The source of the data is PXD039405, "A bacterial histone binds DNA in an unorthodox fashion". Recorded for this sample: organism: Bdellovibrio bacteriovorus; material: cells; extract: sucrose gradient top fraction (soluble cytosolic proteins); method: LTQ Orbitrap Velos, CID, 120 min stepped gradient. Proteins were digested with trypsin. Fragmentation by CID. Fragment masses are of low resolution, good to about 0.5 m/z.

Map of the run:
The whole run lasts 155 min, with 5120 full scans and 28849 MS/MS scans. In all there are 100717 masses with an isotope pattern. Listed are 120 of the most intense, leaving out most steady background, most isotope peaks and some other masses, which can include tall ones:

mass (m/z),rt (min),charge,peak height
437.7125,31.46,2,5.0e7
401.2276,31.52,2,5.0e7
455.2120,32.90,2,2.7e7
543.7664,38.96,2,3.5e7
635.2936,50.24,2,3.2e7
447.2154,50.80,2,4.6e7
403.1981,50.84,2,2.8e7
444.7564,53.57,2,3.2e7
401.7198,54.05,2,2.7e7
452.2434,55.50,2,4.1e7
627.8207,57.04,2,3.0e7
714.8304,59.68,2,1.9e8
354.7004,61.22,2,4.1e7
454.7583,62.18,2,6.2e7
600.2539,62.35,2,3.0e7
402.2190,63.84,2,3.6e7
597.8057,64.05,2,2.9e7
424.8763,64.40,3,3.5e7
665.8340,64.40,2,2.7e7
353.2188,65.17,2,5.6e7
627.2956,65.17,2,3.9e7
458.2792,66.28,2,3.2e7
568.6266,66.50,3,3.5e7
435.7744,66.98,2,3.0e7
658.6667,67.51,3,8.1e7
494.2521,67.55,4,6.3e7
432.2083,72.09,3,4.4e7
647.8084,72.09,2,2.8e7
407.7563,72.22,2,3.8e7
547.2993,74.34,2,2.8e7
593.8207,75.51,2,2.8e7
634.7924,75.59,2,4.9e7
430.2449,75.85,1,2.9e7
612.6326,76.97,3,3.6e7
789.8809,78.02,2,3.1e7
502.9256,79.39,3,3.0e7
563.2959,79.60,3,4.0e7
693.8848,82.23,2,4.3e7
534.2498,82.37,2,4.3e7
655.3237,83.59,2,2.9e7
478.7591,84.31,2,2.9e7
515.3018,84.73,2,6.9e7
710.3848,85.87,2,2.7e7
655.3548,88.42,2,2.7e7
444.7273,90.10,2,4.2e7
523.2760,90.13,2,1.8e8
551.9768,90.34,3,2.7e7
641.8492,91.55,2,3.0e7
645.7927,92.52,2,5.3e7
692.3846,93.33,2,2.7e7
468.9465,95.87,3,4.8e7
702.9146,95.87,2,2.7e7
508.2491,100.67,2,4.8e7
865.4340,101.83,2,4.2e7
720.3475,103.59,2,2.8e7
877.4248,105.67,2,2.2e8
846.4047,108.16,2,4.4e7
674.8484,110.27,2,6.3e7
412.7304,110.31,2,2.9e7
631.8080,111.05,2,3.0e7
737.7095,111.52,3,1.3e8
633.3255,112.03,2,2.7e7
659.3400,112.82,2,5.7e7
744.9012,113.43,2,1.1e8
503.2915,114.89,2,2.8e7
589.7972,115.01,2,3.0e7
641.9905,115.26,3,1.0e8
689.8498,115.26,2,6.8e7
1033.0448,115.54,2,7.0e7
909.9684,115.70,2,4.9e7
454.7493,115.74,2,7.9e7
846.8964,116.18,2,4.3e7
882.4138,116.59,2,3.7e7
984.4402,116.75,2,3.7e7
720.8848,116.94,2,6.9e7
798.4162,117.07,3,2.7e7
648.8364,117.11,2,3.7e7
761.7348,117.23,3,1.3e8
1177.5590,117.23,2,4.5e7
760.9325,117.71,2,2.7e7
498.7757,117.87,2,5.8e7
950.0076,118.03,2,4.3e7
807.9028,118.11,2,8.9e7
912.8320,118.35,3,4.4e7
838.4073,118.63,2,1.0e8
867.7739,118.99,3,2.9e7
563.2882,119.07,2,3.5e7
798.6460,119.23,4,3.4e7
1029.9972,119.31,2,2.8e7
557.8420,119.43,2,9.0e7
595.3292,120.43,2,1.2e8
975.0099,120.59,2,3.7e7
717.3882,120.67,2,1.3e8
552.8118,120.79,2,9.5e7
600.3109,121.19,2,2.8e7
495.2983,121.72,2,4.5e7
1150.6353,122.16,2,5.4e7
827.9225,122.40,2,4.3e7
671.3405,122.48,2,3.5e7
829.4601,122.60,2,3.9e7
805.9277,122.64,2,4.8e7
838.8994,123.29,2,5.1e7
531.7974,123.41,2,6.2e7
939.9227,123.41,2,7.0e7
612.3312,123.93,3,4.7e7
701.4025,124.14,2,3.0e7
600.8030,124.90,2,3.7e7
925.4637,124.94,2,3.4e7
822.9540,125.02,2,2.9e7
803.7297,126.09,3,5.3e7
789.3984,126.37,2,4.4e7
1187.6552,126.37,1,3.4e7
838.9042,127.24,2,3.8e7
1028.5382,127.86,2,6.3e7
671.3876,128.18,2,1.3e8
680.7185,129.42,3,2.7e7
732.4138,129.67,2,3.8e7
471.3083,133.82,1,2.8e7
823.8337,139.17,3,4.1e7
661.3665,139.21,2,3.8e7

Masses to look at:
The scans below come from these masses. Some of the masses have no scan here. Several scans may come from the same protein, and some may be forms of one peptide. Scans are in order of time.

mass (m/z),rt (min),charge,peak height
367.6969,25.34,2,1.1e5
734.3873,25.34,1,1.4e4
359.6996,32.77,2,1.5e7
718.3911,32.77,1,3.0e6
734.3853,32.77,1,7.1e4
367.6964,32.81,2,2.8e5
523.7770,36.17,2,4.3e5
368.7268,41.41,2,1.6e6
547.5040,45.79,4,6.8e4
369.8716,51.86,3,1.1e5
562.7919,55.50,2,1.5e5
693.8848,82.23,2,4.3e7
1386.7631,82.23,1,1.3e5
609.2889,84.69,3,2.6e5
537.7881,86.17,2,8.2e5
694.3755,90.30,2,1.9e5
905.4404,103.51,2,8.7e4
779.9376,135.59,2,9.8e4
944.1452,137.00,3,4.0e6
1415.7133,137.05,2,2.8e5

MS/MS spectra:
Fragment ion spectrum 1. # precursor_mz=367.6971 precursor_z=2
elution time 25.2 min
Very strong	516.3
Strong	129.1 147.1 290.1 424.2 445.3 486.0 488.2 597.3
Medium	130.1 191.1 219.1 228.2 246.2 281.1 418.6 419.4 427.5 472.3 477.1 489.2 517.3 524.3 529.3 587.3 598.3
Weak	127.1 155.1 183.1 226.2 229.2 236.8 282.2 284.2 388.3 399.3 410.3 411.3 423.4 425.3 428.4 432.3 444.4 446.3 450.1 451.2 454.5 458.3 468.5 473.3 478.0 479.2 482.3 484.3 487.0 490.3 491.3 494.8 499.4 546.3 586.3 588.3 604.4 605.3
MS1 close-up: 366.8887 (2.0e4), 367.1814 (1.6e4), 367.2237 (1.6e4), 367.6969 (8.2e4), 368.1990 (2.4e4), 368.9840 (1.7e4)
Ranking:
1. M[Oxidation]AAGAGIK [99%]
Source protein: Major outer membrane protein (Bd0427, Q6MQN4)
Annotation:
- 129.1: y1-H2O
- 147.1: y1
- 191.1: a2
- 219.1: b2
- 290.1: b3
- 388.3: y4
- 445.3: y5
- 446.3: y5 iso1
- 499.4: y6-NH3
- 516.3: y6
- 517.3: y6 iso1
- 587.3: y7
- 588.3: b7

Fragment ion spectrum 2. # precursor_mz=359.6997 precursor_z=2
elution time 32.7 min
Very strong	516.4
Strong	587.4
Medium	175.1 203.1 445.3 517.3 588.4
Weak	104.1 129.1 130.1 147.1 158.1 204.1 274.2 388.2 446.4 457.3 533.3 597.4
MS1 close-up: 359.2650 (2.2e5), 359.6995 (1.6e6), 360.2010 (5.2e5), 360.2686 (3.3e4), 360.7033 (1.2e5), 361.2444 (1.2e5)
Against scan 1, this peptide measures about 15.99 Da lighter. The peaks in common include scan 1's y1, y5, y6 and y7. Moved by the same mass: that scan's b2 to 203.1, b3 to 274.2.
Ranking:
1. MAAGAGIK [99%]
Source protein: Major outer membrane protein (Bd0427, Q6MQN4)
Annotation:
- 129.1: y1-H2O
- 130.1: y1-NH3
- 147.1: y1
- 175.1: a2
- 203.1: b2
- 274.2: b3
- 445.3: y5
- 446.4: y5 iso1
- 516.4: y6
- 517.3: y6 iso1
- 587.4: y7
- 588.4: y7 iso1

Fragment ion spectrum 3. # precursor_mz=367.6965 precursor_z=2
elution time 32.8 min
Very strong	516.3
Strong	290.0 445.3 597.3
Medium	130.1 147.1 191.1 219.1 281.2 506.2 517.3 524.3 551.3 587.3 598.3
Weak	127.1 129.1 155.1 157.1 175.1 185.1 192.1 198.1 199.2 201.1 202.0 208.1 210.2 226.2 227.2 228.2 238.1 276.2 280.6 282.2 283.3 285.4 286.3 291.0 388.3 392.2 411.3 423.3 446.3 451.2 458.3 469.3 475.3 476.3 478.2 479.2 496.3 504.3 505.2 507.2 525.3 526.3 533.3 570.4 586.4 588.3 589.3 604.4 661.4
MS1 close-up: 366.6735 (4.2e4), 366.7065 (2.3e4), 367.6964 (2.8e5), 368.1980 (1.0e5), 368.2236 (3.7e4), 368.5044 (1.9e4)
Same precursor as scan 1, but 8 min later. Recurring here: scan 1's b2, b3, b7, y1, y4, y5, y6 and y7.
Ranking:
1. M[Oxidation]AAGAGIK [99%]
Source protein: Major outer membrane protein (Bd0427, Q6MQN4)
Annotation:
- 129.1: y1-H2O
- 130.1: y1-NH3
- 147.1: y1
- 191.1: a2
- 219.1: b2
- 290.0: b3
- 388.3: y4
- 445.3: y5
- 446.3: y5 iso1
- 475.3: b6
- 516.3: y6
- 517.3: y6 iso1
- 587.3: y7
- 588.3: b7
- 589.3: b7 iso1

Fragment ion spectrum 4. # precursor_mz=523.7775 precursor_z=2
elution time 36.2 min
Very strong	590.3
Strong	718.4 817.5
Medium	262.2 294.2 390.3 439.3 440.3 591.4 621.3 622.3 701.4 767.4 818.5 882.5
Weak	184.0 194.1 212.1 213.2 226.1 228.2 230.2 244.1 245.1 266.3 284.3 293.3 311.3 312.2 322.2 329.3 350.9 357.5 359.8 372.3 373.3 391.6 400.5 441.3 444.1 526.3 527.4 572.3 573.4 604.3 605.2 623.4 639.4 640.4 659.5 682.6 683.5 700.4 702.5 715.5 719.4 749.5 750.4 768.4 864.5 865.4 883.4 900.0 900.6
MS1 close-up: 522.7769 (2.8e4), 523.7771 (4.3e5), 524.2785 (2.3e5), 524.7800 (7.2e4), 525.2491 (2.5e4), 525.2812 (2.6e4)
Ranking:
1. QTVQSLQDK [99%]
Source protein: HD-hydrolase domain containing protein (Bd3117, Q6MIN6)
Annotation:
- 212.1: b2-H2O
- 230.2: b2
- 262.2: y2
- 311.3: b3-H2O
- 329.3: b3
- 350.9: y6-H2O 2+
- 372.3: y3-H2O
- 373.3: y3-NH3
- 390.3: y3
- 439.3: b4-H2O
- 440.3: b4-NH3
- 441.3: b4-NH3 iso1
- 526.3: b5-H2O
- 572.3: y5-H2O
- 573.4: y5-NH3
- 590.3: y5
- 591.4: y5 iso1
- 639.4: b6-H2O
- 700.4: y6-H2O
- 701.4: y6-NH3
- 702.5: y6-NH3 iso1
- 718.4: y6
- 719.4: y6 iso1
- 767.4: b7-H2O
- 817.5: y7
- 818.5: y7 iso1
- 882.5: b8-H2O

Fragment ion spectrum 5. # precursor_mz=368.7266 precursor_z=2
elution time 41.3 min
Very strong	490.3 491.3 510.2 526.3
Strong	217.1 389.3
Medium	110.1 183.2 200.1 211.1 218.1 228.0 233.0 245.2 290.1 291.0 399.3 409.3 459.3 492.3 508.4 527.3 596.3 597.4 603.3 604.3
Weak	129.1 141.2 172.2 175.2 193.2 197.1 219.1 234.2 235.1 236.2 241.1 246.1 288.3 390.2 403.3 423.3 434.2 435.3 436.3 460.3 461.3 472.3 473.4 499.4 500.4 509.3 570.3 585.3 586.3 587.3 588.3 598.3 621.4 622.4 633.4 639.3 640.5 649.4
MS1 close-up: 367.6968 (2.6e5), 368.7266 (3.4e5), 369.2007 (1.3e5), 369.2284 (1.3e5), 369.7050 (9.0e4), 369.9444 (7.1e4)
Ranking: none found

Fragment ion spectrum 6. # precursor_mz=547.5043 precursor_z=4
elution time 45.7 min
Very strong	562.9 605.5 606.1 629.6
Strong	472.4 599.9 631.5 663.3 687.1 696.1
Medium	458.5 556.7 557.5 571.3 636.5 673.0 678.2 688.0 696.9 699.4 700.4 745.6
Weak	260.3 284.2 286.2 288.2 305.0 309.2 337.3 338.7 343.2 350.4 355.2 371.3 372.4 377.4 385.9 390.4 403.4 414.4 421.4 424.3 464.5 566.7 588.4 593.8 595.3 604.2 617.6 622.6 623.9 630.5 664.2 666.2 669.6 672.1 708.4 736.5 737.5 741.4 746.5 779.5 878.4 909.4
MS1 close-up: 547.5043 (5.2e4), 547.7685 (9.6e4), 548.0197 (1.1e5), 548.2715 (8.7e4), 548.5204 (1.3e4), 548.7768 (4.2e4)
Ranking: not identified

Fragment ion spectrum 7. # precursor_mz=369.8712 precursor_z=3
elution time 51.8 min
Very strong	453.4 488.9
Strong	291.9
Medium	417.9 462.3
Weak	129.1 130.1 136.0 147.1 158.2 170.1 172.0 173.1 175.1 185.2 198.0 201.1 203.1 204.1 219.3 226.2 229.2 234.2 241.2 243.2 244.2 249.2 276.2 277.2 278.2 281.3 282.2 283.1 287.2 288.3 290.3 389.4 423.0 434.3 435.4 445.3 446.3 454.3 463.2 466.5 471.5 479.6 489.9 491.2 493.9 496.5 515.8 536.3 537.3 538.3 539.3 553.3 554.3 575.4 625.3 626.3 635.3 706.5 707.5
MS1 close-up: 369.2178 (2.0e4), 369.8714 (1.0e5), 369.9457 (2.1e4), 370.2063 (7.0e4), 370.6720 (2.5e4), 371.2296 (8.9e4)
Ranking:
1. MAAGAGIK[Carbamidomethyl]FGK [70%]
Source protein: Major outer membrane protein (Bd0427, Q6MQN4), if the peptide is right
Annotation:
- 130.1: y1-NH3
- 175.1: a2
- 203.1: b2
- 389.4: y7 2+
- 417.9: y8 2+
- 453.4: y9 2+
- 488.9: y10 2+
- 536.3: y4
- 537.3: y4 iso1

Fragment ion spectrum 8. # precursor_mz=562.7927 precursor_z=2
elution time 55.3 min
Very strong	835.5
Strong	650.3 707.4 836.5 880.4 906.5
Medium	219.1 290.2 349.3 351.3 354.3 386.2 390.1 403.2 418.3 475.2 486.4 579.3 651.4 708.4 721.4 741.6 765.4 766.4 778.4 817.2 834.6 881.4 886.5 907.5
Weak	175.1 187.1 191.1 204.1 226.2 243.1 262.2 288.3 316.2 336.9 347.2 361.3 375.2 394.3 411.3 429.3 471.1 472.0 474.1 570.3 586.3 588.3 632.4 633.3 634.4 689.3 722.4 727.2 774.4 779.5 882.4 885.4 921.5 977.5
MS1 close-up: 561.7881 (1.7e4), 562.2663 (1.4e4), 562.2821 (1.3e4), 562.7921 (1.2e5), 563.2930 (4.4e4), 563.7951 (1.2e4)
Relative to scan 1, this peptide measures about 390.19 Da heavier. The peaks in common include that scan's b2, b3 and b7. Shifted by that mass: that scan's y4 to 778.4 (y7 here), y5 to 835.5 (y8 here), y6 to 906.5 (y9 here), y7 to 977.5 (y10 here).
Ranking:
1. M[Oxidation]AAGAGIK[Carboxymethyl]FGK [75%]
Source protein: Major outer membrane protein (Bd0427, Q6MQN4), if the peptide is right
Annotation:
- 187.1: y2-NH3
- 191.1: a2
- 204.1: y2
- 219.1: b2
- 262.2: a3
- 290.2: b3
- 347.2: b4
- 351.3: y3
- 354.3: y6 2+
- 418.3: b5 or y8 2+
- 475.2: b6
- 570.3: b7-H2O
- 588.3: b7
- 632.4: y5-H2O
- 633.3: y5-NH3
- 650.3: y5
- 651.4: y5 iso1
- 707.4: y6
- 708.4: y6 iso1
- 774.4: b8
- 778.4: y7
- 779.5: y7 iso1
- 835.5: y8
- 836.5: y8 iso1
- 906.5: y9
- 907.5: y9 iso1
- 921.5: b9
- 977.5: y10

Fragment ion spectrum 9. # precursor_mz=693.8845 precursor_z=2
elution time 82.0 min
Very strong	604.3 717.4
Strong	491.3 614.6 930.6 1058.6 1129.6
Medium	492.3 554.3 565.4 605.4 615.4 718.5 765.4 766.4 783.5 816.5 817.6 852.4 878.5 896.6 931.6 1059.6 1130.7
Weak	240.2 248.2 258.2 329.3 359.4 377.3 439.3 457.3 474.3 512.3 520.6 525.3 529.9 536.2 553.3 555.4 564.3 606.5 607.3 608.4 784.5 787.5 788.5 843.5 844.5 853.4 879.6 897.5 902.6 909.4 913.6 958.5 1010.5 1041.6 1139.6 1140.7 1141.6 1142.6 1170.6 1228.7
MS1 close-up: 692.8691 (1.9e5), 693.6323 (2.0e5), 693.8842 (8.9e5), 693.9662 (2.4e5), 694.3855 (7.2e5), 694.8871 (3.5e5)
Ranking:
1. ASVAQNVILNETK [99%]
Source protein: Major outer membrane protein (Bd0427, Q6MQN4)
Annotation:
- 240.2: b3-H2O
- 248.2: y2
- 258.2: b3
- 329.3: b4
- 359.4: y6 2+
- 377.3: y3
- 439.3: b5-H2O
- 457.3: b5
- 474.3: y4-NH3
- 491.3: y4
- 492.3: y4 iso1
- 529.9: y9 2+
- 553.3: b6-H2O
- 554.3: b6-NH3
- 555.4: b6-NH3 iso1
- 565.4: y10 2+
- 604.3: y5
- 605.4: y5 iso1
- 614.6: y11 2+
- 717.4: y6
- 718.5: y6 iso1
- 765.4: b8-H2O
- 783.5: b8
- 784.5: b8 iso1
- 816.5: y7
- 817.6: y7 iso1
- 878.5: b9-H2O
- 896.6: b9
- 897.5: b9 iso1
- 913.6: y8-NH3
- 930.6: y8
- 931.6: y8 iso1
- 1010.5: b10
- 1041.6: y9-NH3
- 1058.6: y9
- 1059.6: y9 iso1
- 1129.6: y10
- 1130.7: y10 iso1
- 1139.6: b11
- 1140.7: b11 iso1
- 1228.7: y11

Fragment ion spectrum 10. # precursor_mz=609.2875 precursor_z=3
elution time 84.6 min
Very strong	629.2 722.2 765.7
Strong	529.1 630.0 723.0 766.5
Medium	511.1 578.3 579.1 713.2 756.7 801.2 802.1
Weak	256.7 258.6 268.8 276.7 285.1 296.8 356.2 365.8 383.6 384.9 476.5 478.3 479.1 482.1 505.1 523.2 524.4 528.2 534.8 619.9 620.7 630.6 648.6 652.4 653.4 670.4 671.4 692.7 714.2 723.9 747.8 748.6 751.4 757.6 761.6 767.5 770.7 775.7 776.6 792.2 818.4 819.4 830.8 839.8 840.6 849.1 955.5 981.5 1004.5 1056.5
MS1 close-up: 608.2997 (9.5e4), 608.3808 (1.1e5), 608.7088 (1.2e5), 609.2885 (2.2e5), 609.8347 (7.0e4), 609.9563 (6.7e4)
Ranking: no peptide assigned

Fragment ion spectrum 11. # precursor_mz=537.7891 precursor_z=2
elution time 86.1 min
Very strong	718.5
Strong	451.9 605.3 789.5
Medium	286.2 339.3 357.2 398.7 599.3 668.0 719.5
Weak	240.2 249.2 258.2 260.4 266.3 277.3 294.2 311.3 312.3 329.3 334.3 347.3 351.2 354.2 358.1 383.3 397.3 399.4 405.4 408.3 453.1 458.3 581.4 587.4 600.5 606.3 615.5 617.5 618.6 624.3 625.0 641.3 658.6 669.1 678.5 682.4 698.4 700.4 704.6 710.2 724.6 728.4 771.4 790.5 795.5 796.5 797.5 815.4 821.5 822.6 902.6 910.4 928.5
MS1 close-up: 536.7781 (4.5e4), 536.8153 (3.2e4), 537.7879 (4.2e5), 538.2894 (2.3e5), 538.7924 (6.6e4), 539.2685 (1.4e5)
Ranking:
1. GDLALEESLK [99%]
Source protein: Exodeoxyribonuclease 7 small subunit (xseB, Q6MR96)
Annotation:
- 258.2: a3
- 286.2: b3
- 339.3: b4-H2O
- 347.3: y3
- 357.2: b4
- 358.1: b4 iso1
- 451.9: y8 2+
- 458.3: y4-H2O
- 587.4: y5-H2O
- 599.3: b6
- 600.5: b6 iso1
- 605.3: y5
- 606.3: y5 iso1
- 718.5: y6
- 719.5: y6 iso1
- 728.4: b7
- 789.5: y7
- 790.5: y7 iso1
- 815.4: b8
- 902.6: y8
- 910.4: b9-H2O
- 928.5: b9

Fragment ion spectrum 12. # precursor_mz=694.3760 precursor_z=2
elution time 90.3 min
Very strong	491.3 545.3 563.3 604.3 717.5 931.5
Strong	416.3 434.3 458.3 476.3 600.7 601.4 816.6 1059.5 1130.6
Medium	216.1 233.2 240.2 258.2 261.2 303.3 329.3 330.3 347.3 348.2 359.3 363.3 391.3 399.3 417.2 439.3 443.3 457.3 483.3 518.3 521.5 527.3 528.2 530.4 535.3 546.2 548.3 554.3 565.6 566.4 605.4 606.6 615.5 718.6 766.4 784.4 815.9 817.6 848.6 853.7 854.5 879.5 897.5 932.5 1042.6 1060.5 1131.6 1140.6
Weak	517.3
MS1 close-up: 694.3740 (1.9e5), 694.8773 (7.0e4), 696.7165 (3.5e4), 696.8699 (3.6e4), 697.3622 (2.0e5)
Compared with scan 9, this peptide measures about 0.98 Da heavier. The peaks in common include that scan's b3, b4, b5, y4, y5, y6, y7 and y9 2+.
Ranking:
1. ASVAQN[Deamidated]VILNETK [98%]
Source protein: Major outer membrane protein (Bd0427, Q6MQN4)
Annotation:
- 240.2: b3-H2O
- 258.2: b3
- 329.3: b4
- 439.3: b5-H2O
- 457.3: b5
- 491.3: y4
- 530.4: y9 2+
- 554.3: b6-H2O
- 604.3: y5
- 605.4: y5 iso1
- 615.5: y11 2+
- 717.5: y6
- 718.6: y6 iso1
- 766.4: b8-H2O
- 784.4: b8
- 816.6: y7
- 817.6: y7 iso1
- 879.5: b9-H2O
- 897.5: b9
- 931.5: y8
- 932.5: y8 iso1
- 1059.5: y9
- 1060.5: y9 iso1
- 1130.6: y10
- 1131.6: y10 iso1
- 1140.6: b11

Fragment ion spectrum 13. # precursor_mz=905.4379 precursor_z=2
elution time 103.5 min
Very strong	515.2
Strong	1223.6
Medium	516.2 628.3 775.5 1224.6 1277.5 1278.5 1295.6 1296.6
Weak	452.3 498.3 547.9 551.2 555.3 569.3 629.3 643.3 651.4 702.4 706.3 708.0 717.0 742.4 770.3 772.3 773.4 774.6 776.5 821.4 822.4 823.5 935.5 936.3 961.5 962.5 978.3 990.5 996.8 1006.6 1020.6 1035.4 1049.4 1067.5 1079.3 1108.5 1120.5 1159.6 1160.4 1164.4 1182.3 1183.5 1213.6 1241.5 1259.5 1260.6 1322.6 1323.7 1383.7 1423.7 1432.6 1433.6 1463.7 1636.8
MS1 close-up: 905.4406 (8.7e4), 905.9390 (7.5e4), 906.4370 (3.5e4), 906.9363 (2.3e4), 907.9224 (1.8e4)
Ranking:
1. VEASTVDM[Oxidation]ADFIPATAR [99%]
Source protein: HD-hydrolase domain containing protein (Bd3117, Q6MIN6)
Annotation:
- 498.3: y5-NH3
- 515.2: y5
- 516.2: y5 iso1
- 569.3: b6-H2O
- 628.3: y6
- 629.3: y6 iso1
- 702.4: b7
- 775.5: y7
- 776.5: y7 iso1
- 821.4: a8
- 961.5: y9
- 962.5: y9 iso1
- 1035.4: b10
- 1108.5: y10
- 1164.4: b11-H2O
- 1182.3: b11
- 1183.5: b11 iso1
- 1223.6: y11
- 1224.6: y11 iso1
- 1277.5: b12-H2O
- 1278.5: b12-H2O iso1
- 1295.6: b12
- 1296.6: b12 iso1
- 1322.6: y12
- 1323.7: y12 iso1
- 1423.7: y13
- 1463.7: b14

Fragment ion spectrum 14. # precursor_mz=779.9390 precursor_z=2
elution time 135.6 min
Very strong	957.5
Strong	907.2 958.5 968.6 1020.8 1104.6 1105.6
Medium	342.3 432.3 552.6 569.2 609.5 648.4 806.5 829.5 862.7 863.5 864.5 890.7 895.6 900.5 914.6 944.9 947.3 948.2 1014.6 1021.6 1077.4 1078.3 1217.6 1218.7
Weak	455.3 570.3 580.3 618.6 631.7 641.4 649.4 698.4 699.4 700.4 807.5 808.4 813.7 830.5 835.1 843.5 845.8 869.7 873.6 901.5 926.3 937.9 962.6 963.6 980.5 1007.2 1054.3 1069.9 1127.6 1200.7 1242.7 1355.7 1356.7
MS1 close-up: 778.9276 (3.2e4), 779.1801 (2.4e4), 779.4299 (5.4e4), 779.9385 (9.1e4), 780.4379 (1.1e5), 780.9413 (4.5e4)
Ranking:
1. DLLLFGAIFHDIGK [99%]
Source protein: HD-hydrolase domain containing protein (Bd3117, Q6MIN6)
Annotation:
- 342.3: b3
- 432.3: y4
- 455.3: b4
- 609.5: y11 2+
- 641.4: b6-H2O
- 698.4: y6-H2O
- 699.4: y6-NH3
- 829.5: y7
- 830.5: y7 iso1
- 843.5: b8
- 900.5: y8
- 901.5: y8 iso1
- 957.5: y9
- 958.5: y9 iso1
- 962.6: a9
- 1104.6: y10
- 1105.6: y10 iso1
- 1127.6: b10
- 1200.7: y11-NH3
- 1217.6: y11
- 1218.7: y11 iso1
- 1242.7: b11
- 1355.7: b12
- 1356.7: b12 iso1

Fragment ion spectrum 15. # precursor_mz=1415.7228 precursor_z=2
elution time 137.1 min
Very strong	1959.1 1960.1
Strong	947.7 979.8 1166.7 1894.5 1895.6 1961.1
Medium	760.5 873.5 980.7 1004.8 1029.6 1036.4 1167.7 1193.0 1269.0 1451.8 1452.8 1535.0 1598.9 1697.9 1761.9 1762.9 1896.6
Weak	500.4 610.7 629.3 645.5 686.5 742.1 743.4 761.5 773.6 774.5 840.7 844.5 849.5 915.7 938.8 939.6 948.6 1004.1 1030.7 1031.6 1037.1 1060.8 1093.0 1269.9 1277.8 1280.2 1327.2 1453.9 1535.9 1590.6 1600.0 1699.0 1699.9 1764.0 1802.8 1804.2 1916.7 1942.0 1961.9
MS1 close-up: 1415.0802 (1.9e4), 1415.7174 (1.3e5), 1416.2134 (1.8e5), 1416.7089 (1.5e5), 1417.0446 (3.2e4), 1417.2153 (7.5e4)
Ranking:
1. DDSESLLLPVYM[Oxidation]GVEHNAASWLVLR [90%]
Source protein: Major outer membrane protein (Bd0427, Q6MQN4)
Annotation:
- 500.4: y4
- 629.3: b6-H2O
- 686.5: y5
- 760.5: b7
- 761.5: b7 iso1
- 773.6: y6
- 774.5: y6 iso1
- 844.5: y7
- 873.5: b8
- 915.7: y8
- 979.8: y17 2+
- 1029.6: y9
- 1030.7: y9 iso1
- 1036.4: y18 2+
- 1093.0: y19 2+
- 1166.7: y10
- 1167.7: y10 iso1
- 1193.0: y21 2+
- 1277.8: y11-H2O
- 1451.8: y13
- 1452.8: y13 iso1
- 1598.9: y14
- 1600.0: y14 iso1
- 1761.9: y15
- 1762.9: y15 iso1

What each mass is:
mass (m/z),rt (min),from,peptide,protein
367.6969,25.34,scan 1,M[Oxidation]AAGAGIK,Major outer membrane protein (Q6MQN4)
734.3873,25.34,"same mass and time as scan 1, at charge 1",M[Oxidation]AAGAGIK,Major outer membrane protein (Q6MQN4)
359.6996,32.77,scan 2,MAAGAGIK,Major outer membrane protein (Q6MQN4)
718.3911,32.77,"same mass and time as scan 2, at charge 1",MAAGAGIK,Major outer membrane protein (Q6MQN4)
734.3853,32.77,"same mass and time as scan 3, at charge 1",M[Oxidation]AAGAGIK,Major outer membrane protein (Q6MQN4)
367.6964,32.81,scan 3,M[Oxidation]AAGAGIK,Major outer membrane protein (Q6MQN4)
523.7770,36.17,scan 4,QTVQSLQDK,HD-hydrolase domain containing protein (Q6MIN6)
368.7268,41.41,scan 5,unassigned,-
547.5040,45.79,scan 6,unassigned,-
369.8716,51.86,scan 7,MAAGAGIK[Carbamidomethyl]FGK (uncertain),"Major outer membrane protein (Q6MQN4), if the peptide is right"
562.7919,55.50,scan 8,M[Oxidation]AAGAGIK[Carboxymethyl]FGK (uncertain),"Major outer membrane protein (Q6MQN4), if the peptide is right"
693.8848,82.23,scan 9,ASVAQNVILNETK,Major outer membrane protein (Q6MQN4)
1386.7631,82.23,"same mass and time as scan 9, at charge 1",ASVAQNVILNETK,Major outer membrane protein (Q6MQN4)
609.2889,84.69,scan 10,unassigned,-
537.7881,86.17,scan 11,GDLALEESLK,xseB
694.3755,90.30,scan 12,ASVAQN[Deamidated]VILNETK,Major outer membrane protein (Q6MQN4)
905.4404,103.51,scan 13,VEASTVDM[Oxidation]ADFIPATAR,HD-hydrolase domain containing protein (Q6MIN6)
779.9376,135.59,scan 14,DLLLFGAIFHDIGK,HD-hydrolase domain containing protein (Q6MIN6)
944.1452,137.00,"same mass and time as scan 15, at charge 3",DDSESLLLPVYM[Oxidation]GVEHNAASWLVLR,Major outer membrane protein (Q6MQN4)
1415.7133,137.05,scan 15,DDSESLLLPVYM[Oxidation]GVEHNAASWLVLR,Major outer membrane protein (Q6MQN4)

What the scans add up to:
- Scans 1, 2, 3, 9, 12 and 15: 3 peptides of Major outer membrane protein (Bd0427, Q6MQN4). These scans cover residues 261-298 and 313-320 of its 353 residues. Scans 7 and 8 may belong here too.
- Scans 4, 13 and 14: 3 peptides of HD-hydrolase domain containing protein (Bd3117, Q6MIN6). These scans cover residues 4-12, 91-107 and 186-199 of its 320 residues.